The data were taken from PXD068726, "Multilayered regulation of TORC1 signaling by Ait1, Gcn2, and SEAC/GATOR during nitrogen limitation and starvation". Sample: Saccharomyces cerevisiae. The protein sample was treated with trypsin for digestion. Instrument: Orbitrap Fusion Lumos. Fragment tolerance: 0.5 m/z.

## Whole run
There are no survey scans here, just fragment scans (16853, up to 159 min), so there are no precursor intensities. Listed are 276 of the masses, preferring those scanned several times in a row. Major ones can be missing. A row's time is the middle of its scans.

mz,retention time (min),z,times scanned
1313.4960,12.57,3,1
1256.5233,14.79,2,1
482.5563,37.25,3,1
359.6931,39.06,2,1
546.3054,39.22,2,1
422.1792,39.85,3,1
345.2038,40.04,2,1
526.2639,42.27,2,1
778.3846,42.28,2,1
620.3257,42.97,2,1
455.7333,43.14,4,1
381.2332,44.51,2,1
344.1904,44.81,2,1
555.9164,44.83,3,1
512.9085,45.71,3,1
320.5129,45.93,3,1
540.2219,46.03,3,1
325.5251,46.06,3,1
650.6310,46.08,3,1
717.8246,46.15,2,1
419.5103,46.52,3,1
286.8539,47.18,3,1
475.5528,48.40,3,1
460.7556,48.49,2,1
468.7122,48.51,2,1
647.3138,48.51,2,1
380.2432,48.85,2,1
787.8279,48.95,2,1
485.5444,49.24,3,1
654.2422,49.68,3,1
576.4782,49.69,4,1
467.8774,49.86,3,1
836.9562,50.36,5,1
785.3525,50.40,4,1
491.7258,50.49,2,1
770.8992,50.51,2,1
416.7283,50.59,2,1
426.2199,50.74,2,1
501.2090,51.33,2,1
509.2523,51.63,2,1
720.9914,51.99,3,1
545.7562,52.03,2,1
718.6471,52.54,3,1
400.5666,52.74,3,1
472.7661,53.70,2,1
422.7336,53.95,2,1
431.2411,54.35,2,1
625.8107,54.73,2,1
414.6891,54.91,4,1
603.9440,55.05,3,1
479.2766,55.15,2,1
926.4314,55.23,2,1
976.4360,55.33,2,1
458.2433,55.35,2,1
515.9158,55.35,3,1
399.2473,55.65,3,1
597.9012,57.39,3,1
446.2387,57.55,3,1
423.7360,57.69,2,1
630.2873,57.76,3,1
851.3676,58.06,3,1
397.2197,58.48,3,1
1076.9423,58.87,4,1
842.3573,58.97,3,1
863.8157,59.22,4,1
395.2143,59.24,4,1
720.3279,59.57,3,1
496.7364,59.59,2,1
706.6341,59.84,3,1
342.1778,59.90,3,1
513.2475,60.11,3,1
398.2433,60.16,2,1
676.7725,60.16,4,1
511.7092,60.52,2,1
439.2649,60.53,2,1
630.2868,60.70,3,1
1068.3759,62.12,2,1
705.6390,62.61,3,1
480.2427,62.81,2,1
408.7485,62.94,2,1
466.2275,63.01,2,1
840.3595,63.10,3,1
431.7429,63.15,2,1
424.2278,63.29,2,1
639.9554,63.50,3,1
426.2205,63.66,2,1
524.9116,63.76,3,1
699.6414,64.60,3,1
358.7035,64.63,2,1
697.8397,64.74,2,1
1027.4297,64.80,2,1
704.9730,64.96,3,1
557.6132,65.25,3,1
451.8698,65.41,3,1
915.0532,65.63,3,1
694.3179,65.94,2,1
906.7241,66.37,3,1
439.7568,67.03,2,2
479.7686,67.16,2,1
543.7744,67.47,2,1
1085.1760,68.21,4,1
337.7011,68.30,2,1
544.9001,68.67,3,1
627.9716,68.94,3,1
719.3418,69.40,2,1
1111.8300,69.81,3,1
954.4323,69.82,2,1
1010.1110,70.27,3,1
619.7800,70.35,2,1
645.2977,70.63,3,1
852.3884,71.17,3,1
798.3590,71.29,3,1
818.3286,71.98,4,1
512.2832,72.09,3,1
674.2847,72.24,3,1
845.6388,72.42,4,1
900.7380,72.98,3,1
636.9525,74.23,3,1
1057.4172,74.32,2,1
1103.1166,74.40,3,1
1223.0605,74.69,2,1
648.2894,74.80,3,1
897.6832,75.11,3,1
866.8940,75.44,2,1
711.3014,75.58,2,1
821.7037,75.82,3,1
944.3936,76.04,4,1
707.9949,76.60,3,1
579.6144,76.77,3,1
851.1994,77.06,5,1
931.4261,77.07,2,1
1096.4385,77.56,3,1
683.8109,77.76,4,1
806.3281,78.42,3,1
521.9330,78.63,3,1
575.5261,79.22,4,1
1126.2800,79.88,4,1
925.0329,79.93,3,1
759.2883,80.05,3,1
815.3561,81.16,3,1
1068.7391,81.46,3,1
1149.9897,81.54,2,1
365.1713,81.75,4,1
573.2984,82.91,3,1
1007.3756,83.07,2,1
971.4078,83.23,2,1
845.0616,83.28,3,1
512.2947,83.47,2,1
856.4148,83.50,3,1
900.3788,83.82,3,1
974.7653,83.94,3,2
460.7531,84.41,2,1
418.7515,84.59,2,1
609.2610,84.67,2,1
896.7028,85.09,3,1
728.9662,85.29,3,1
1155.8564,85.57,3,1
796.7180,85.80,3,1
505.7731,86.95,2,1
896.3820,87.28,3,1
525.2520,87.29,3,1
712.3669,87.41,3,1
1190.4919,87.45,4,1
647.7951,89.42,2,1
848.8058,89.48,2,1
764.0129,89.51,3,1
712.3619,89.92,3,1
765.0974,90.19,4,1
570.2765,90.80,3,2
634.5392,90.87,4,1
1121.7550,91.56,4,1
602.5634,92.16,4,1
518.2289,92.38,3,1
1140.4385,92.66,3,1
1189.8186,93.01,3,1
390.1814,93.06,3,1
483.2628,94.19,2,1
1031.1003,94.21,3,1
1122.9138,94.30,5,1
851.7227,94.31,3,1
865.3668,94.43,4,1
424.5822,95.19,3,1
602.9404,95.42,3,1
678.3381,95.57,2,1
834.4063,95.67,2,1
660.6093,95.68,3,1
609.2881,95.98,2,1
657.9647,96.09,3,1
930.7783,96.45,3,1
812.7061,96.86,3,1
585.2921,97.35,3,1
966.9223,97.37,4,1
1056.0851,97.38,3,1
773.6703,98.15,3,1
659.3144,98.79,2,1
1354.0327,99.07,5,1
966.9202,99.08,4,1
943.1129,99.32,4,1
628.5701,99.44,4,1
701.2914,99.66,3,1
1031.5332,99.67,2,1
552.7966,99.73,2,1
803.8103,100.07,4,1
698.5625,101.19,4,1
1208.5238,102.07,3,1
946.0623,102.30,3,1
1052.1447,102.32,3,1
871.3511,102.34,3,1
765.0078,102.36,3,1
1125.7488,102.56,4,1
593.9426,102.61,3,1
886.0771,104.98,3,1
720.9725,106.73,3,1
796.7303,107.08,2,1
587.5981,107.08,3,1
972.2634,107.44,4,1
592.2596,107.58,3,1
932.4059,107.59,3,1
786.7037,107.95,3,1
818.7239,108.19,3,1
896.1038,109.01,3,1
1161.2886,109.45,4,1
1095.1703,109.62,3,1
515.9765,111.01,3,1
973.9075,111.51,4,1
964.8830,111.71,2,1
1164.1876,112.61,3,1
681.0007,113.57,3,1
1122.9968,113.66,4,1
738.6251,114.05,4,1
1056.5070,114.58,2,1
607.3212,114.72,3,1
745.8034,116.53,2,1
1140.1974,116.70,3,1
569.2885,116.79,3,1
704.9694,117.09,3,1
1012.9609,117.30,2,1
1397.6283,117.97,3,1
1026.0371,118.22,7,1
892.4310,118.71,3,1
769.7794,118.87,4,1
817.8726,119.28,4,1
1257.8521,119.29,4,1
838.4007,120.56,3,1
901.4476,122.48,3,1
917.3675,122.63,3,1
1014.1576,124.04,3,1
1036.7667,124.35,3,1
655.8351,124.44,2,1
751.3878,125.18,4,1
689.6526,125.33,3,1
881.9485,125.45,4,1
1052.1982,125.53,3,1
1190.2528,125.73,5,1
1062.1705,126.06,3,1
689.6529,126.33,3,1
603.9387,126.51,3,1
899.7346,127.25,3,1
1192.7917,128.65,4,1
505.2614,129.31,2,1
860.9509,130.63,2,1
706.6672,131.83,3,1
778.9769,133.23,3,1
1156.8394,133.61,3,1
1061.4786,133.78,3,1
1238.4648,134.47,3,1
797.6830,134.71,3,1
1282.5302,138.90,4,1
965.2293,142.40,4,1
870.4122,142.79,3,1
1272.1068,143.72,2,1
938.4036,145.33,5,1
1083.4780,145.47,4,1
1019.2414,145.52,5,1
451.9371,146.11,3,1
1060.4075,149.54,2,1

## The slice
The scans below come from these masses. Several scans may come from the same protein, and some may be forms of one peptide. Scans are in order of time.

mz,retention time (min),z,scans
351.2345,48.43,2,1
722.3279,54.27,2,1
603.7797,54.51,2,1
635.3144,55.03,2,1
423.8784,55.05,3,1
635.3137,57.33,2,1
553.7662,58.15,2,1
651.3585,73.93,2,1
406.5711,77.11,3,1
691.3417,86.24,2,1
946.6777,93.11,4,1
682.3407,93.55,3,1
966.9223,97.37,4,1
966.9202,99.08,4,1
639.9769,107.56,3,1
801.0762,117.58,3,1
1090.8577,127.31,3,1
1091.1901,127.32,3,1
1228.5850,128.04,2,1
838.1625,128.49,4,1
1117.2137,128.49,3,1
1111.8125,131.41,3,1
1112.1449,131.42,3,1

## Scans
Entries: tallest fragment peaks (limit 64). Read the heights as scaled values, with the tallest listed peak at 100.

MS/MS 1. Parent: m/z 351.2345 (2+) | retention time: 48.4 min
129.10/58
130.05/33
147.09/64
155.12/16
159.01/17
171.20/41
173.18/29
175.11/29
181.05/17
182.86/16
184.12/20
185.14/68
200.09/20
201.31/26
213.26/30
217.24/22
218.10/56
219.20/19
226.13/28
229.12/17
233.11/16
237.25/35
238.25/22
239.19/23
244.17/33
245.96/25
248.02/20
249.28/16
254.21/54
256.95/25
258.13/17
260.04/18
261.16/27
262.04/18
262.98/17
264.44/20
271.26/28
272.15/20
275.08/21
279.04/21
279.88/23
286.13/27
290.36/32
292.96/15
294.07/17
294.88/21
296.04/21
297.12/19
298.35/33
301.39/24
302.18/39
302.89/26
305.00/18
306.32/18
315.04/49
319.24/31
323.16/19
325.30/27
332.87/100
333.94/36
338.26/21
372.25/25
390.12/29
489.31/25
Annotation: 147.09: y1 +K | 218.10: y2 +A | 319.24: y3 +T | 390.12: y4 +A | 489.31: y5 +V | 213.26: b2 +IV | 129.10: y1-18 | 185.14: a2
Suggested sequence: IVVATAK
Match probability: 98%
From: Multifunctional protein URA2 (URA2, P07259)

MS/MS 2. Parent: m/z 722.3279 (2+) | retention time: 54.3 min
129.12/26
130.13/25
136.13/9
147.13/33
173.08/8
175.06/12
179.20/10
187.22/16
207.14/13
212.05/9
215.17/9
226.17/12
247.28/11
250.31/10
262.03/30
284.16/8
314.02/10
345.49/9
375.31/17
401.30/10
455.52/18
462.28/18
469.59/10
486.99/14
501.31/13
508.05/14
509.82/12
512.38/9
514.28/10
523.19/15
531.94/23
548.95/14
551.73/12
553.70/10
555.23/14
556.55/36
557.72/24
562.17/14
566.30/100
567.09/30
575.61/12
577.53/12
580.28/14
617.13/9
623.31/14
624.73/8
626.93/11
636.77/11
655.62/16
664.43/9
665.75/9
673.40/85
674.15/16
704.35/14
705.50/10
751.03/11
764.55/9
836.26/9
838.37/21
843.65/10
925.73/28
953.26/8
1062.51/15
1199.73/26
Annotation: 147.13: y1 +K | 262.03: y2 +D | 375.31: y3 +L | 462.28: y4 +S | 838.37: y8 | 1062.51: y10 +HS | 531.94: y10^2+ | 215.17: b2 +TL | 129.12: y1-18 | 566.30: y11-98^2+ | 284.16: b3-98 | 501.31: b4-18 | 187.22: a2 | 673.40: prec-98^2+
Suggested sequence: TLS(+79.97)HSSTTSSLDK
Match probability: 90%
Runners-up: T(+79.97)LSHSSTTSSLDK [10%]
From: DOCK-like protein 1 (DCK1, Q06409)

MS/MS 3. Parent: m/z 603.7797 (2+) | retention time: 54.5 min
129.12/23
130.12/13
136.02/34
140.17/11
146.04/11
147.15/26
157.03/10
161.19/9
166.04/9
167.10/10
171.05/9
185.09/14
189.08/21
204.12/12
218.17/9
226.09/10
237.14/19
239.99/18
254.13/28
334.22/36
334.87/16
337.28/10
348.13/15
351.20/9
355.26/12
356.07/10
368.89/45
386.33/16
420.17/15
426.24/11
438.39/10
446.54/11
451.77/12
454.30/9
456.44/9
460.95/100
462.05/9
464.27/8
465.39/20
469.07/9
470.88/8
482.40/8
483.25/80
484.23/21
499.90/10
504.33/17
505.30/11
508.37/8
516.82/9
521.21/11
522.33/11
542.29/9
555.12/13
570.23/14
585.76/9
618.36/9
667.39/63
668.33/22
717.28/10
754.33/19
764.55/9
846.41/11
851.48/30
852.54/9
Annotation: 147.15: y1 +K | 218.17: y2 +A | 386.33: y4 +PA | 483.25: y5 +P | 570.23: y6 +S | 667.39: y7 +P | 334.22: y7^2+ | 754.33: y8 +S | 851.48: y9 +P | 426.24: y9^2+ | 189.08: b2 +TS | 356.07: b3 +S(+79.97) | 129.12: y1-18 | 368.89: y8-18^2+ | 460.95: y10-98^2+ | 171.05: b2-18 | 355.26: b4-98 | 161.19: a2 | 484.23: y5 13C | 668.33: y7 13C | 852.54: y9 13C
Suggested sequence: TSS(+79.97)PSPSPPAAK
Match probability: 95%
From: Ubiquitin carboxyl-terminal hydrolase 3 (UBP3, Q01477)

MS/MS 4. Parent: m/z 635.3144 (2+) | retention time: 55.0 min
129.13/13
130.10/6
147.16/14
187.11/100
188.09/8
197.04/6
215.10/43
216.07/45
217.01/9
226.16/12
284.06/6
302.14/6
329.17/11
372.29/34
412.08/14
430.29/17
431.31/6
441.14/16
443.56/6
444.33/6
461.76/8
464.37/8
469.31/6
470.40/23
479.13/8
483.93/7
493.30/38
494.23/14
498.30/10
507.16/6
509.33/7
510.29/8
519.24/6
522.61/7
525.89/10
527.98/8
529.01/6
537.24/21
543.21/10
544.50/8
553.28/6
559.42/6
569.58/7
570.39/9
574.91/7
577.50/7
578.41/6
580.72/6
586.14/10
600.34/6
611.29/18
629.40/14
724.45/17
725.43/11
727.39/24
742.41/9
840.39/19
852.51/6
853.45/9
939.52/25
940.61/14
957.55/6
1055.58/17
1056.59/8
Annotation: 147.16: y1 +K | 372.29: y3 +PK | 727.39: y6 +TSS(+79.97) | 840.39: y7 +I | 1055.58: y9 +SQ | 215.10: b2 +DV | 302.14: b3 +S | 430.29: b4 +Q | 543.21: b5 +I | 129.13: y1-18 | 629.40: y6-98 | 742.41: y7-98 | 957.55: y9-98 | 519.24: y9-18^2+ | 197.04: b2-18 | 284.06: b3-18 | 187.11: a2 | 431.31: b4 13C
Suggested sequence: DVSQITSS(+79.97)PKK
Match probability: 90%
Runners-up: DVSQITS(+79.97)SPKK [5%]
From: Serine/threonine-protein kinase RCK2 (RCK2, P38623)

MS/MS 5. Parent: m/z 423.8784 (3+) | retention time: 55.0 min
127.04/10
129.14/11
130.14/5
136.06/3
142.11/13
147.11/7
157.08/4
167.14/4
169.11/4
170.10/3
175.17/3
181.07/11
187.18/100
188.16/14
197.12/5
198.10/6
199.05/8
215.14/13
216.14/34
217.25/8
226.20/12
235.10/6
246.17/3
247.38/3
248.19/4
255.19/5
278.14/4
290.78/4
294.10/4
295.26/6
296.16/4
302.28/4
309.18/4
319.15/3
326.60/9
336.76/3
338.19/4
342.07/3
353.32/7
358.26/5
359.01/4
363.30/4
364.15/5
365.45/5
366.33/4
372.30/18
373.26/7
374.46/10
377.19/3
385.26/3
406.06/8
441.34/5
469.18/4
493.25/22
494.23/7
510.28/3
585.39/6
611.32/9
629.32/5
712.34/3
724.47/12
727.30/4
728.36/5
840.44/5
The same neutral mass as scan 4, at another charge and at about the same time. Shared peaks include that scan's b2, b3, y1, y3, y6 and y7.
Annotation: 147.11: y1 +K | 372.30: y3 +PK | 727.30: y6 +TSS(+79.97) | 840.44: y7 +I | 215.14: b2 +DV | 302.28: b3 +S | 129.14: y1-18 | 441.34: y4-98 | 197.12: b2-18 | 187.18: a2
Suggested sequence: DVSQITSS(+79.97)PKK
Match probability: 80%
Runners-up: DVSQITS(+79.97)SPKK [10%]; DVSQIT(+79.97)SSPKK [10%]
From: Serine/threonine-protein kinase RCK2 (RCK2, P38623)

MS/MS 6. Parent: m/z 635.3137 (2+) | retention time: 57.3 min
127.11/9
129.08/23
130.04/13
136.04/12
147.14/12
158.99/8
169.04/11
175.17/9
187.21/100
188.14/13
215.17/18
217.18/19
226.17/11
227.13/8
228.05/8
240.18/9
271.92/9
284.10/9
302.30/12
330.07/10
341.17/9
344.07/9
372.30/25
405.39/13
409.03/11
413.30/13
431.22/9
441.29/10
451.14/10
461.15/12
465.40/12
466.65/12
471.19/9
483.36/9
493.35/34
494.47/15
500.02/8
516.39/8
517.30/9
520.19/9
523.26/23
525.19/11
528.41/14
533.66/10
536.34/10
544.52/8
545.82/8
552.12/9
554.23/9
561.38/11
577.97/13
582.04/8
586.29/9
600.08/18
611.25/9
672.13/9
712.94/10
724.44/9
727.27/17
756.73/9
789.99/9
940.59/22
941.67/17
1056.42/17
The same precursor as scan 4, but 2 min later. The peaks in common include scan 4's b2, b3, y1, y3 and y6.
Annotation: 147.14: y1 +K | 372.30: y3 +PK | 727.27: y6 +TSS(+79.97) | 577.97: y10^2+ | 215.17: b2 +DV | 302.30: b3 +S | 441.29: y4-98 | 284.10: b3-18 | 413.30: b4-17 | 187.21: a2 | 528.41: y5-98 or y9^2+
Suggested sequence: DVSQITSS(+79.97)PKK
Match probability: 85%
Runners-up: DVSQIT(+79.97)SSPKK [5%]; DVSQITS(+79.97)SPKK [5%]
From: Serine/threonine-protein kinase RCK2 (RCK2, P38623)

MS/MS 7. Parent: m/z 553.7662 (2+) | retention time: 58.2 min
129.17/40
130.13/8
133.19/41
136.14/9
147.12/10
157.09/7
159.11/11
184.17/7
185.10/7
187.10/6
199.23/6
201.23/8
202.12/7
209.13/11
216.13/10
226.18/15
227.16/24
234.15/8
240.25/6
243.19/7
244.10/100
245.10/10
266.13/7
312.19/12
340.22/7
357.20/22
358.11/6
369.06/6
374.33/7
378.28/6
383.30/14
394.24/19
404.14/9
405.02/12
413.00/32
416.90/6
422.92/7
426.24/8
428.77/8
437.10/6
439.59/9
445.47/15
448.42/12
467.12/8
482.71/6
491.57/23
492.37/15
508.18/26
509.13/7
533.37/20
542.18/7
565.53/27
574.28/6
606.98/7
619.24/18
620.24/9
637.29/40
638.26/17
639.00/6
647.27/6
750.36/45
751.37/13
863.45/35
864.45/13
Annotation: 147.12: y1 +K | 234.15: y2 +S | 394.24: y3 +C(+57.02) | 508.18: y4 +N | 637.29: y5 +E | 750.36: y6 +I | 863.45: y7 +L | 244.10: b2 +DQ | 357.20: b3 +L | 129.17: y1-18 | 619.24: y5-18 | 226.18: b2-18 | 227.16: b2-17 | 340.22: b3-17 | 216.13: a2 or y2-18 | 358.11: b3 13C | 509.13: y4 13C | 638.26: y5 13C | 751.37: y6 13C | 864.45: y7 13C
Suggested sequence: DQLIENC(+57.02)SK
Match probability: 99%
From: Proline dehydrogenase, mitochondrial (PUT1, P09368)

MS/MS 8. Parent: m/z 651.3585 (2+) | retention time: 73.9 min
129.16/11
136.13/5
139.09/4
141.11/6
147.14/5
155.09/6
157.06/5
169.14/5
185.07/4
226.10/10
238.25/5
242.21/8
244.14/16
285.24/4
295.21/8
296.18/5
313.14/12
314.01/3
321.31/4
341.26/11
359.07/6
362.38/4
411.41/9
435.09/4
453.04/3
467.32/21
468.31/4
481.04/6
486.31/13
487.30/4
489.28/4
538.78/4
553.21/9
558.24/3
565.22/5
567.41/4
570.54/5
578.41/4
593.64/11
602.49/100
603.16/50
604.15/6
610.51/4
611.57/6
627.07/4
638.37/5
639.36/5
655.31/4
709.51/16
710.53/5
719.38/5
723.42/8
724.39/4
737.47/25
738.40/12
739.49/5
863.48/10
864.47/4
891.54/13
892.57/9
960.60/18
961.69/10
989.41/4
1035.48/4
Annotation: 147.14: y1 +K | 244.14: y2 +P | 565.22: y5 +PGS(+79.97) | 185.07: b2 +IA | 341.26: b3 +R | 638.37: b6 +PLS | 737.47: b7 +V | 891.54: b9 +PG | 129.16: y1-18 | 226.10: y2-18 | 467.32: y5-98 | 863.48: y9-98 | 719.38: b7-18 | 960.60: b10-98 | 157.06: a2 | 709.51: a7 | 313.14: y3-98 or a3 | 602.49: prec-98^2+ | 738.40: b7 13C | 892.57: b9 13C | 961.69: b10-98 13C
Suggested sequence: IARPLSVPGS(+79.97)PK
Match probability: 99%
From: Glycogen [starch] synthase isoform 1 (GSY1, P23337)

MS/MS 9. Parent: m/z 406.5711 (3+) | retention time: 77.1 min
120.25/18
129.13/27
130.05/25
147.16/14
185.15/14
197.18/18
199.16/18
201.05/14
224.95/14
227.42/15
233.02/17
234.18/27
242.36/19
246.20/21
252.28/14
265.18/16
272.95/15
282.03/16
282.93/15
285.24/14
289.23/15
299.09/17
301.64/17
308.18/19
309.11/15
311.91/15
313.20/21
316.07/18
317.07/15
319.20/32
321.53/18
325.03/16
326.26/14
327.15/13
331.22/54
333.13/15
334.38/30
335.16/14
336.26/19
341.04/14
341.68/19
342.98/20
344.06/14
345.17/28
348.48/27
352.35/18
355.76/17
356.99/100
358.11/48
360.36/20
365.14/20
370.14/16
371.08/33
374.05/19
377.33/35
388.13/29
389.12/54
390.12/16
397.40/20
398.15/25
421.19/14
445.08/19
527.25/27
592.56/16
Annotation: 147.16: y1 +K | 234.18: y2 +S | 331.22: y3 +P | 445.08: y4 +N | 299.09: b3 +KLG | 398.15: b4 +V | 527.25: b5 +E
Suggested sequence: KLGVEVFNPSK
Match probability: 75%
From: (R,R)-butanediol dehydrogenase (BDH1, P39714), if the peptide is right

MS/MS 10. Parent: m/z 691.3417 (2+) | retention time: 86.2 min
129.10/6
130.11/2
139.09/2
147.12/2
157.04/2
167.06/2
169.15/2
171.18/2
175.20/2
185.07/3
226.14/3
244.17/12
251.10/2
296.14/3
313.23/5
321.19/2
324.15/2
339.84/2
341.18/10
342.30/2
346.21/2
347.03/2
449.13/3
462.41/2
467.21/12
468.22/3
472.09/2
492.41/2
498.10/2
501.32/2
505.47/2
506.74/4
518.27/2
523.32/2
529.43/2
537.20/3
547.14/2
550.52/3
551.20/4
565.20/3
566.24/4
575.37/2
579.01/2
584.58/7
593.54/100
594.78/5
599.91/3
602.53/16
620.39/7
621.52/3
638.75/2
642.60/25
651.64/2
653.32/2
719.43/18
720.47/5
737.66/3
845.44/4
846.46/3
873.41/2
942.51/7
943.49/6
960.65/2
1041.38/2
Compared with scan 8, the neutral mass is about 79.97 Da heavier. Recurring here: that scan's b2, b3, y1, y2 and y5.
Annotation: 147.12: y1 +K | 244.17: y2 +P | 565.20: y5 +PGS(+79.97) | 185.07: b2 +IA | 341.18: b3 +R | 551.20: b5 +PL | 129.10: y1-18 | 226.14: y2-18 | 467.21: y5-98 | 566.24: y6-98 | 167.06: b2-18 | 324.15: b3-17 | 620.39: b6-98 | 719.43: b7-98 | 873.41: b9-98 | 157.04: a2 | 523.32: a5 | 642.60: prec-98^2+ | 621.52: b6-98 13C | 720.47: b7-98 13C
Suggested sequence: IARPLS(+79.97)VPGS(+79.97)PK
Match probability: 99%
From: Glycogen [starch] synthase isoform 1 (GSY1, P23337)

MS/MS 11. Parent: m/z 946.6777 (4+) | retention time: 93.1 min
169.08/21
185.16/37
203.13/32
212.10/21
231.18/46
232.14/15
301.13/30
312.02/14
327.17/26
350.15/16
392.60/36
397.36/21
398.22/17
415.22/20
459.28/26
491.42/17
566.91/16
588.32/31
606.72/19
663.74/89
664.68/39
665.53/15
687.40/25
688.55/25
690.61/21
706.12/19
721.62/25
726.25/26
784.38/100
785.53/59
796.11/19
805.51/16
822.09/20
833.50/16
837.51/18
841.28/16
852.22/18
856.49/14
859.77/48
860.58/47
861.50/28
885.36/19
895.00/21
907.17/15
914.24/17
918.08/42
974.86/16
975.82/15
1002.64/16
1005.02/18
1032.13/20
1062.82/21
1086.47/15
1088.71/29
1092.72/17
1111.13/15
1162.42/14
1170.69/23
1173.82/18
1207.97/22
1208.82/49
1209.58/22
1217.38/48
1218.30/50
Annotation: 232.14: y2 +GR | 459.28: y4 +IN | 588.32: y5 +E | 687.40: y6 +V | 784.38: y7 +P | 885.36: y8 +T | 1086.47: y10 +SN | 1217.38: y22^2+ | 231.18: b2 +TE | 415.22: b4-98 | 203.13: a2 | 785.53: y7 13C
Suggested sequence: TETT(+79.97)PDNVGQDIPVNAHSVHEEC(+57.02)SSNTPVEINGR
Match probability: 60%
Runners-up: TET(+79.97)TPDNVGQDIPVNAHSVHEEC(+57.02)SSNTPVEINGR [15%]; TETTPDNVGQDIPVNAHS(+79.97)VHEEC(+57.02)SSNTPVEINGR [10%]
From: cAMP-dependent protein kinase type 3 (TPK3, P05986)

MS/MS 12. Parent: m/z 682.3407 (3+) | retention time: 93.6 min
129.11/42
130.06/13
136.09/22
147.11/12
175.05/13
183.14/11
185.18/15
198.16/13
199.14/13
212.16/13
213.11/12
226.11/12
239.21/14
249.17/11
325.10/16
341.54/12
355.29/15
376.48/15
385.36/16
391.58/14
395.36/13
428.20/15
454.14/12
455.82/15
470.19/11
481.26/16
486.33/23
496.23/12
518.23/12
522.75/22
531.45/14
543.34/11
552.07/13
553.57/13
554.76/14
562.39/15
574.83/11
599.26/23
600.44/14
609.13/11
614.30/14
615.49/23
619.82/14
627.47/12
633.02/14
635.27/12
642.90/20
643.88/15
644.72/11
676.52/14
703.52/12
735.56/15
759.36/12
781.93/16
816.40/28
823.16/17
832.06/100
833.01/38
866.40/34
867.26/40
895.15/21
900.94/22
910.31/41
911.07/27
Annotation: 175.05: y1 +R | 385.36: y3 +LP | 486.33: y4 +T | 599.26: y5 +L | 759.36: y6 +C(+57.02) | 816.40: y7 +G | 832.06: y14^2+ | 615.49: b10^2+ | 866.40: y15-98^2+ | 910.31: y16-98^2+ | 198.16: b2-18 | 781.93: b14-98^2+ | 676.52: prec-18^3+ | 136.09: imm. Y
Suggested sequence: KSS(+79.97)PTRYSELGC(+57.02)LTLPR
Match probability: 90%
From: Protein ECM25 (ECM25, P32525)

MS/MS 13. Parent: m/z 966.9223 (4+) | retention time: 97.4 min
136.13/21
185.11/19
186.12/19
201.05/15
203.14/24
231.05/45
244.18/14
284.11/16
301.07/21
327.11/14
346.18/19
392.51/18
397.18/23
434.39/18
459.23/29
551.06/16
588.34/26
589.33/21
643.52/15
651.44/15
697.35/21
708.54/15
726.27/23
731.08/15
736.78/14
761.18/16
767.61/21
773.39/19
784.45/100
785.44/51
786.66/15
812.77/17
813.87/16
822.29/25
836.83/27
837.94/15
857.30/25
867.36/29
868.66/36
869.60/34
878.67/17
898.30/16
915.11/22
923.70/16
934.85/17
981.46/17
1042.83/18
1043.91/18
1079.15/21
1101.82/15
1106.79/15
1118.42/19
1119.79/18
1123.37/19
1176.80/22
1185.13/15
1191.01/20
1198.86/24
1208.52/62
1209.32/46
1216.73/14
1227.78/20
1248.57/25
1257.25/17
Annotation: 346.18: y3 +NGR | 459.23: y4 +I | 588.34: y5 +E | 784.45: y7 +PV | 1101.82: y19^2+ | 1208.52: y21^2+ +VN | 231.05: b2 +TE | 1123.37: b10 | 434.39: y8-98^2+ | 981.46: y9-98 | 203.14: a2 | 1257.25: y22^2+ or b23-98^2+ | 785.44: y7 13C
Suggested sequence: TETT(+79.97)PDNVGQDIPVNAHSVHEEC(+57.02)SSNT(+79.97)PVEINGR picked at isotope +1
Match probability: 45%
Runners-up: TETTPDNVGQDIPVNAHS(+79.97)VHEEC(+57.02)SSNT(+79.97)PVEINGR picked at isotope +1 [15%]; TET(+79.97)TPDNVGQDIPVNAHSVHEEC(+57.02)SSNT(+79.97)PVEINGR picked at isotope +1 [10%]; TETTPDNVGQDIPVNAHSVHEEC(+57.02)S(+79.97)SNT(+79.97)PVEINGR picked at isotope +1 [5%]
From: cAMP-dependent protein kinase type 3 (TPK3, P05986), if the peptide is right

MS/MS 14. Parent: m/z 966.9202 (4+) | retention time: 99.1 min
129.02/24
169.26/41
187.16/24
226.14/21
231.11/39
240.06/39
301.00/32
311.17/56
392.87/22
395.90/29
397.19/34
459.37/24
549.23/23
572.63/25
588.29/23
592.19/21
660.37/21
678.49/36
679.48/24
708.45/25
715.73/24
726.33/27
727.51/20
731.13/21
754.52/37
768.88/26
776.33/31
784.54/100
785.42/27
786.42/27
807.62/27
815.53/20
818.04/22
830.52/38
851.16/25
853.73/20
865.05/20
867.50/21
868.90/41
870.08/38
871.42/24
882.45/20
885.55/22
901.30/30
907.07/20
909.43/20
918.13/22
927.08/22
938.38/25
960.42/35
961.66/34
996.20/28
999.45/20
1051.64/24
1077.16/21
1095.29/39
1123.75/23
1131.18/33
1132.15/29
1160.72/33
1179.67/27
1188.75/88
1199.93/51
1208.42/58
Annotation: 459.37: y4 | 588.29: y5 +E | 784.54: y7 +PV | 392.87: y7^2+ | 885.55: y8 +T | 999.45: y9 +N | 1208.42: y21^2+ | 231.11: b2 +TE | 938.38: b8 | 867.50: y8-18 | 592.19: b5-18 | 865.05: y15^2+ or b23-98^3+ | 785.42: y7 13C
Suggested sequence: TETT(+79.97)PDNVGQDIPVNAHS(+79.97)VHEEC(+57.02)SSNTPVEINGR picked at isotope +1
Match probability: 35%
Runners-up: TETT(+79.97)PDNVGQDIPVNAHSVHEEC(+57.02)S(+79.97)SNTPVEINGR picked at isotope +1 [15%]; TET(+79.97)T(+79.97)PDNVGQDIPVNAHSVHEEC(+57.02)SSNTPVEINGR picked at isotope +1 [15%]; TETT(+79.97)PDNVGQDIPVNAHSVHEEC(+57.02)SS(+79.97)NTPVEINGR picked at isotope +1 [10%]
From: cAMP-dependent protein kinase type 3 (TPK3, P05986), if the peptide is right

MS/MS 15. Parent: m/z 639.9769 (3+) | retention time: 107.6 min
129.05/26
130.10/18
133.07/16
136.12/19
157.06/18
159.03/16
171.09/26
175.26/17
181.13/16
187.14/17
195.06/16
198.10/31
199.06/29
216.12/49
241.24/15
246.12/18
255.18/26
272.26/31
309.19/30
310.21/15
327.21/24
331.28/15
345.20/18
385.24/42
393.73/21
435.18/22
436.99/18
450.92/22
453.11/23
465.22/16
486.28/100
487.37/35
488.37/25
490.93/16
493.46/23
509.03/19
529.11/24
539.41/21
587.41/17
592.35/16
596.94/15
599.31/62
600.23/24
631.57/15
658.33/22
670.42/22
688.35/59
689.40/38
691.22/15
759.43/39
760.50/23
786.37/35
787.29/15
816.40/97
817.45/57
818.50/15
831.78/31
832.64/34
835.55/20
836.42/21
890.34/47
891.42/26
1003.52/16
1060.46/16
Annotation: 175.26: y1 +R | 272.26: y2 +P | 385.24: y3 +L | 486.28: y4 +T | 599.31: y5 +L | 759.43: y6 +C(+57.02) | 816.40: y7 +G | 465.22: y8^2+ +L | 831.78: y14^2+ | 453.11: b4 | 435.18: b4-18 | 890.34: b8-98 | 1060.46: b10-98 | 157.06: b2-98 or y1-18 | 255.18: y2-17 or b2 | 136.12: imm. Y | 487.37: y4 13C | 600.23: y5 13C | 760.50: y6 13C | 817.45: y7 13C | 891.42: b8-98 13C
Suggested sequence: SS(+79.97)PTRYSELGC(+57.02)LTLPR picked at isotope +1
Match probability: 65%
Runners-up: S(+79.97)SPTRYSELGC(+57.02)LTLPR picked at isotope +1 [25%]; SSPTRYS(+79.97)ELGC(+57.02)LTLPR picked at isotope +1 [5%]
From: Protein ECM25 (ECM25, P32525)

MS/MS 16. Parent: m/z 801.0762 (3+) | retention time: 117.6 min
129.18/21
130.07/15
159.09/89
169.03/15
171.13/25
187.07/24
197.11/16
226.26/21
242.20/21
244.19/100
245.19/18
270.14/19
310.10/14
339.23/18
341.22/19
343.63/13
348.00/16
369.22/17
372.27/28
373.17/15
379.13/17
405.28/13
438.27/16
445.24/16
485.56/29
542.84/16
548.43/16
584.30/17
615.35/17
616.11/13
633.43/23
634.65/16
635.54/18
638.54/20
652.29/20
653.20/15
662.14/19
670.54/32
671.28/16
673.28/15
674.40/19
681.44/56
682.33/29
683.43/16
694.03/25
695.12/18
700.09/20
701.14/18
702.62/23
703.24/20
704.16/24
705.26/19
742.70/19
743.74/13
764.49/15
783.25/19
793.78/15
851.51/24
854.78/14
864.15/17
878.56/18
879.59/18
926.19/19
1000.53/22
Annotation: 244.19: y2 +PK | 372.27: y3 +K | 681.44: y6 +PVL | 341.22: y6^2+ | 187.07: b2 +SV | 764.49: y7-98 | 878.56: y8-98 | 270.14: b3-18 | 548.43: b10-18^2+ | 159.09: a2 | 682.33: y6 13C
Suggested sequence: SVTS(+79.97)PTYTPVALQNT(+79.97)PVLKPK
Match probability: 35%
Runners-up: SVTSPTYT(+79.97)PVALQNT(+79.97)PVLKPK [20%]; SVTSPTY(+79.97)TPVALQNT(+79.97)PVLKPK [10%]; SVT(+79.97)SPTYTPVALQNT(+79.97)PVLKPK [10%]
From: Protein ECM25 (ECM25, P32525), if the peptide is right

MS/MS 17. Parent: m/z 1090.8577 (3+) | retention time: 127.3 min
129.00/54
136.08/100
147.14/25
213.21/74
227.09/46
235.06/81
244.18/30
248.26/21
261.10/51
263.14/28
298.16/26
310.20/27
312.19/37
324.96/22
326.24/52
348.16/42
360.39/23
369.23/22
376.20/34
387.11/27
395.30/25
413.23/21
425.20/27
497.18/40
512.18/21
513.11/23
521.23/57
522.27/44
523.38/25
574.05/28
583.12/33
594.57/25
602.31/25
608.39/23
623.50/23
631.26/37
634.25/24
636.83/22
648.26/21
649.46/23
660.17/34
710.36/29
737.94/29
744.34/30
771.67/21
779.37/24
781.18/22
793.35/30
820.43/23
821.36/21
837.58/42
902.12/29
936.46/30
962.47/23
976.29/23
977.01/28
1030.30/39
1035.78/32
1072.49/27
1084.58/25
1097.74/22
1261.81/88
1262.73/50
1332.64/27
Annotation: 147.14: y1 +K | 261.10: y2 +N | 521.23: y4 +PY | 649.46: y5 +K | 837.58: y7 +ST | 936.46: y8 +V | 1035.78: y9 +V | 583.12: y10^2+ +E | 1261.81: y11 +P | 1332.64: y12 +A | 1030.30: y18^2+ | 263.14: b2 +YV | 360.39: b3 +P | 129.00: y1-18 | 902.12: y16-18^2+ | 235.06: a2 | 631.26: y5-18 or y11^2+ | 820.43: b7-18 or y7-17 | 136.08: imm. Y | 1262.73: y11 13C
Suggested sequence: YVPDVTYTLC(+57.02)GT(+79.97)PDYIAPEVVSTKPYNK
Match probability: 70%
Runners-up: YVPDVTYTLC(+57.02)GTPDY(+79.97)IAPEVVSTKPYNK [20%]; YVPDVTYT(+79.97)LC(+57.02)GTPDYIAPEVVSTKPYNK [5%]
From: cAMP-dependent protein kinase type 3 (TPK3, P05986) (or a close relative)

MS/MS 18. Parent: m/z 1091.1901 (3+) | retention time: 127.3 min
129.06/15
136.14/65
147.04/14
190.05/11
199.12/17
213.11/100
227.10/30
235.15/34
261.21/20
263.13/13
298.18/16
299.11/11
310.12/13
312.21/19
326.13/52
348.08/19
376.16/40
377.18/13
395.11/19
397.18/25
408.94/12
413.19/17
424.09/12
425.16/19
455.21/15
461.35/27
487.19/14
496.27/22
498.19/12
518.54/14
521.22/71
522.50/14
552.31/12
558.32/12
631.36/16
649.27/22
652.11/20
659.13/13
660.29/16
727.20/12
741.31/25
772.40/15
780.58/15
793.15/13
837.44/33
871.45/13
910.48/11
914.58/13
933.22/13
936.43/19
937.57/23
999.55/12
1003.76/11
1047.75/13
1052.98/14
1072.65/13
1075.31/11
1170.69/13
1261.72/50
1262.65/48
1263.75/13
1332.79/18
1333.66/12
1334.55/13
Annotation: 147.04: y1 +K | 261.21: y2 +N | 424.09: y3 +Y | 213.11: y3^2+ | 521.22: y4 +P | 649.27: y5 +K | 376.16: y6^2+ +T | 837.44: y7 +S | 936.43: y8 +V | 518.54: y9^2+ +V | 1261.72: y11 +PE | 1332.79: y12 +A | 1003.76: y26^3+ | 263.13: b2 +YV | 129.06: y1-18 | 235.15: a2 | 631.36: y5-18 or y11^2+ | 136.14: imm. Y | 1262.65: y11 13C | 1333.66: y12 13C
Suggested sequence: YVPDVTYTLC(+57.02)GT(+79.97)PDYIAPEVVSTKPYNK picked at isotope +1
Match probability: 65%
Runners-up: YVPDVTYT(+79.97)LC(+57.02)GTPDYIAPEVVSTKPYNK picked at isotope +1 [15%]; YVPDVT(+79.97)YTLC(+57.02)GTPDYIAPEVVSTKPYNK picked at isotope +1 [10%]
From: cAMP-dependent protein kinase type 3 (TPK3, P05986) (or a close relative)

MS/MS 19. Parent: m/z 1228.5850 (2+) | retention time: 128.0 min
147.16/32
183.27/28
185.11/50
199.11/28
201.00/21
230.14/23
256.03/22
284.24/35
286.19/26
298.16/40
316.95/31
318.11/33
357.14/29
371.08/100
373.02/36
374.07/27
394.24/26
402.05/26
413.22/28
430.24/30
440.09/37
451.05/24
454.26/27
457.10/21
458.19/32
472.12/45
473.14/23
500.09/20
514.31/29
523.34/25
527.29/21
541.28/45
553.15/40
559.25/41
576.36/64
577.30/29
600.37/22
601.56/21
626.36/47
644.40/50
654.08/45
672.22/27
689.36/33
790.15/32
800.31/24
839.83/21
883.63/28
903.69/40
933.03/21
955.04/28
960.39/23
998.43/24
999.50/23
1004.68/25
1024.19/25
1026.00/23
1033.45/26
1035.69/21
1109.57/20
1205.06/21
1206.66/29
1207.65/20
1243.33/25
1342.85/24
Annotation: 147.16: y1 +K | 576.36: y5 | 689.36: y6 +I | 903.69: y8 +LT | 1206.66: y11 +STD | 199.11: b2 +TP | 286.19: b3 +S | 357.14: b4 +A | 472.12: b5 +D | 559.25: b6 +S | 672.22: b7 +L | 454.26: b5-18 | 541.28: b6-18 | 577.30: y5 13C | 1207.65: y11 13C
Suggested sequence: TPSADSLPLSNS(+79.97)STDLTISDNIK
Match probability: 45%
Runners-up: TPSADSLPLS(+79.97)NSSTDLTISDNIK [30%]; TPSADSLPLSNSS(+79.97)TDLTISDNIK [10%]; TPSADSLPLSNSST(+79.97)DLTISDNIK [5%]
From: Protein ECM25 (ECM25, P32525)

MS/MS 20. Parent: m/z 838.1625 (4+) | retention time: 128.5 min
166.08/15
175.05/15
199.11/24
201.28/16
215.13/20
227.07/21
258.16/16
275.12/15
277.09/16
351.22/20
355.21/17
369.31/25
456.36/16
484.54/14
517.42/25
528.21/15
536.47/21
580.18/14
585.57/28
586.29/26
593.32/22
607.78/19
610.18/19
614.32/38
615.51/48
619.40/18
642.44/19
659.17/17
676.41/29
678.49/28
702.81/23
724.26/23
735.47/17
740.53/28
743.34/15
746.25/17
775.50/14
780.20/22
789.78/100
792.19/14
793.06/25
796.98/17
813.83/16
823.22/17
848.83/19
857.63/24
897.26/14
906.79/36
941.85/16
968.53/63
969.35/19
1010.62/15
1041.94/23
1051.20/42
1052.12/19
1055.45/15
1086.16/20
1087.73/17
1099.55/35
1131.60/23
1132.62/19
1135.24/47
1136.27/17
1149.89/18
Annotation: 275.12: y2 +QK | 517.42: y4 +LE | 614.32: y5 +P | 968.53: y8 +PEQ | 740.53: b5 | 735.47: b12^2+ | 848.83: b14^2+ +NL | 906.79: b15^2+ +D | 941.85: b16^2+ +A | 1041.94: b18^2+ +AE | 1135.24: b20^2+ +DA | 258.16: y2-17 | 857.63: b15-98^2+ | 1086.16: b20-98^2+ | 642.44: b5-98 or b10^2+ | 743.34: b13-98^2+ or b6-98 | 1099.55: b8 or b19^2+ | 813.83: prec-98^4+ | 969.35: y8 13C
Suggested sequence: RRFS(+79.97)ITEEAIADNLDAAEDAIPEQPLEQK
Match probability: 65%
Runners-up: RRFSIT(+79.97)EEAIADNLDAAEDAIPEQPLEQK [30%]
From: Multifunctional protein URA2 (URA2, P07259)

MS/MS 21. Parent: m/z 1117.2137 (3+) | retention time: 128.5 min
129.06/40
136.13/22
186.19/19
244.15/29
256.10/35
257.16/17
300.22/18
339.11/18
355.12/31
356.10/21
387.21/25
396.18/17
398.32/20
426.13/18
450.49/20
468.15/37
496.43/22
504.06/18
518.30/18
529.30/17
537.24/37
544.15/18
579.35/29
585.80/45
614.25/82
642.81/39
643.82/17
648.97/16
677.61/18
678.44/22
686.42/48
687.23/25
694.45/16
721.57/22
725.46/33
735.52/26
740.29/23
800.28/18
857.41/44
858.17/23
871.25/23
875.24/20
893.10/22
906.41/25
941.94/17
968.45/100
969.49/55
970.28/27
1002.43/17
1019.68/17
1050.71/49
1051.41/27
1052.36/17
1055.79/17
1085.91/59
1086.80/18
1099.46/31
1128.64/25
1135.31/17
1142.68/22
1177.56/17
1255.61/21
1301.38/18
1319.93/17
Annotation: 614.25: y5 | 871.25: y7 +EQ | 968.45: y8 +P | 740.29: b5 | 585.80: b9^2+ | 735.52: b12^2+ +IAD | 906.41: b15^2+ +NLD | 941.94: b16^2+ +A | 1135.31: b20^2+ | 387.21: y3-17 | 529.30: b4-98 | 537.24: b9-98^2+ | 686.42: b12-98^2+ | 857.41: b15-98^2+ | 893.10: b16-98^2+ | 1050.71: b19-98^2+ | 1085.91: b20-98^2+ | 1142.68: b21-98^2+ | 1319.93: b24-98^2+ | 129.06: a1 or y1-18 | 1099.46: b8 or b19^2+ | 969.49: y8 13C
Suggested sequence: RRFS(+79.97)ITEEAIADNLDAAEDAIPEQPLEQK
Match probability: 65%
Runners-up: RRFSIT(+79.97)EEAIADNLDAAEDAIPEQPLEQK [35%]
From: Multifunctional protein URA2 (URA2, P07259)

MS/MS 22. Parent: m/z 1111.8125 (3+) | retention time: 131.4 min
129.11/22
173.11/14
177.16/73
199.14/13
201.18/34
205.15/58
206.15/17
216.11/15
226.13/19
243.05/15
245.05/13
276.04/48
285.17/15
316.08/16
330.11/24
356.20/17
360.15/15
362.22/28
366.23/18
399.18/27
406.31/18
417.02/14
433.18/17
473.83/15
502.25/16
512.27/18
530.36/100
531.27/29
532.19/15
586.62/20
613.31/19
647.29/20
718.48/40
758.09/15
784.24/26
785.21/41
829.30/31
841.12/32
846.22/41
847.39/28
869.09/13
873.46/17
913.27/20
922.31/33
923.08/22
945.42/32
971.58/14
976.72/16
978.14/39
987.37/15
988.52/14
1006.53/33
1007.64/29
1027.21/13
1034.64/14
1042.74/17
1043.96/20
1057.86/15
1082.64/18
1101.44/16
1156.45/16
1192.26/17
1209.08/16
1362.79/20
Annotation: 362.22: y4 | 433.18: y5 +A | 530.36: y6 +P | 718.48: y8 +ST | 846.22: y9 +Q | 945.42: y10 +V | 1082.64: y11 +H | 971.58: y18^2+ | 205.15: b2 +GF | 276.04: b3 +A | 129.11: y1-18 | 512.27: y6-18 | 613.31: y7-18 | 841.12: y17-98^2+ | 502.25: b5-18 | 177.16: a2 | 1043.96: y29^3+ or y20-98^2+ | 531.27: y6 13C | 847.39: y9 13C
Suggested sequence: GFAEDGDEDDVLEYIGS(+79.97)ETEHVQSTPAGGTK
Match probability: 55%
Runners-up: GFAEDGDEDDVLEYIGSET(+79.97)EHVQSTPAGGTK [40%]
From: Autophagy-related protein 3 (ATG3, P40344)

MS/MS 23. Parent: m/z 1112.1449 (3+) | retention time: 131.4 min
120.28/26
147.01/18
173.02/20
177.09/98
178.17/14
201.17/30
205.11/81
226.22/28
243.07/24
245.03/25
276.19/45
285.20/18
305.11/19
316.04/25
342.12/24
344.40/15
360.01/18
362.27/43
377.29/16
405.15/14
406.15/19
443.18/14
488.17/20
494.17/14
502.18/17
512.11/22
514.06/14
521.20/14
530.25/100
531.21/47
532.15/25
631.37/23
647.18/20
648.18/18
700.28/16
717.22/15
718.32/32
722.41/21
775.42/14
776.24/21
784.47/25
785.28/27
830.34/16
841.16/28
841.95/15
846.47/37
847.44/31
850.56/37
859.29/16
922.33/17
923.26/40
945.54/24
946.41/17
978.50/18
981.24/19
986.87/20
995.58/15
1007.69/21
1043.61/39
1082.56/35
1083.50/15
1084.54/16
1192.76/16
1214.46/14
Annotation: 147.01: y1 +K | 305.11: y3 +GT | 362.27: y4 +G | 530.25: y6 +PA | 631.37: y7 +T | 718.32: y8 +S | 846.47: y9 +Q | 945.54: y10 +V | 1082.56: y11 +H | 205.11: b2 +GF | 276.19: b3 +A | 405.15: b4 +E | 784.47: y16-98^2+ | 841.16: y17-98^2+ | 1043.61: y20-98^2+ | 502.18: b5-18 | 177.09: a2 | 531.21: y6 13C | 946.41: y10 13C | 1083.50: y11 13C
Suggested sequence: GFAEDGDEDDVLEYIGSET(+79.97)EHVQSTPAGGTK picked at isotope +1
Match probability: 50%
Runners-up: GFAEDGDEDDVLEYIGS(+79.97)ETEHVQSTPAGGTK picked at isotope +1 [45%]
From: Autophagy-related protein 3 (ATG3, P40344)

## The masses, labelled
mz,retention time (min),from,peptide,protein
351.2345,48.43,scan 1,IVVATAK,URA2
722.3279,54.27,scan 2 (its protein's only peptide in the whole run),TLS(+79.97)HSSTTSSLDK (site uncertain),DCK1 (rests on one peptide)
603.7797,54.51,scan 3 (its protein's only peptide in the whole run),TSS(+79.97)PSPSPPAAK,UBP3 (rests on one peptide)
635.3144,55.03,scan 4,DVSQITSS(+79.97)PKK (site uncertain),RCK2
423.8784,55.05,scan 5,DVSQITSS(+79.97)PKK (site uncertain),RCK2
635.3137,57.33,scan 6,DVSQITSS(+79.97)PKK (site uncertain),RCK2
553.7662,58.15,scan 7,DQLIENC(+57.02)SK,PUT1
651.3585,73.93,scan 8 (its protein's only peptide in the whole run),IARPLSVPGS(+79.97)PK,GSY1 (rests on one peptide)
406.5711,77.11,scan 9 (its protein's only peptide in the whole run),KLGVEVFNPSK (uncertain),"BDH1, if the peptide is right (rests on one peptide)"
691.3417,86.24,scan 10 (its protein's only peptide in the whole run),IARPLS(+79.97)VPGS(+79.97)PK,GSY1 (rests on one peptide)
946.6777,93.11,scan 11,TETT(+79.97)PDNVGQDIPVNAHSVHEEC(+57.02)SSNTPVEINGR (site uncertain),TPK3
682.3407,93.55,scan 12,KSS(+79.97)PTRYSELGC(+57.02)LTLPR,ECM25
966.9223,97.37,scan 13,TETT(+79.97)PDNVGQDIPVNAHSVHEEC(+57.02)SSNT(+79.97)PVEINGR picked at isotope +1 (only a guess),"TPK3, if the peptide is right"
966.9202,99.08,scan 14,TETT(+79.97)PDNVGQDIPVNAHS(+79.97)VHEEC(+57.02)SSNTPVEINGR picked at isotope +1 (only a guess),"TPK3, if the peptide is right"
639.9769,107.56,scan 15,SS(+79.97)PTRYSELGC(+57.02)LTLPR picked at isotope +1 (site uncertain),ECM25
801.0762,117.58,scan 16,SVTS(+79.97)PTYTPVALQNT(+79.97)PVLKPK (only a guess),"ECM25, if the peptide is right"
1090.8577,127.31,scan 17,YVPDVTYTLC(+57.02)GT(+79.97)PDYIAPEVVSTKPYNK (site uncertain),TPK3 (or a close relative)
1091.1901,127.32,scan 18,YVPDVTYTLC(+57.02)GT(+79.97)PDYIAPEVVSTKPYNK picked at isotope +1 (site uncertain),TPK3 (or a close relative)
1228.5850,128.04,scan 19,TPSADSLPLSNS(+79.97)STDLTISDNIK (site uncertain),ECM25
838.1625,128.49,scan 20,RRFS(+79.97)ITEEAIADNLDAAEDAIPEQPLEQK (site uncertain),URA2
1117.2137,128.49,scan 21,RRFS(+79.97)ITEEAIADNLDAAEDAIPEQPLEQK (site uncertain),URA2
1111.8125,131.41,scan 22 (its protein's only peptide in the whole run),GFAEDGDEDDVLEYIGS(+79.97)ETEHVQSTPAGGTK (site uncertain),ATG3 (rests on one peptide)
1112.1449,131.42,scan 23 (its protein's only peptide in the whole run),GFAEDGDEDDVLEYIGSET(+79.97)EHVQSTPAGGTK picked at isotope +1 (site uncertain),ATG3 (rests on one peptide)

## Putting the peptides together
- Scans 1, 20 and 21: 2 peptides of Multifunctional protein URA2 (URA2, P07259). These scans cover residues 1229-1235 and 1854-1882 of its 2214 residues.
- Scans 11, 17 and 18: 2 peptides of cAMP-dependent protein kinase type 3 (TPK3, P05986). These scans cover residues 20-53 and 235-262 of its 398 residues. 1 of the peptides could also come from a close relative. Scans 13 and 14 may belong here too.
- Scans 12, 15 and 19: 3 peptides of Protein ECM25 (ECM25, P32525). These scans cover residues 383-399 and 481-503 of its 599 residues. Scan 16 may belong here too.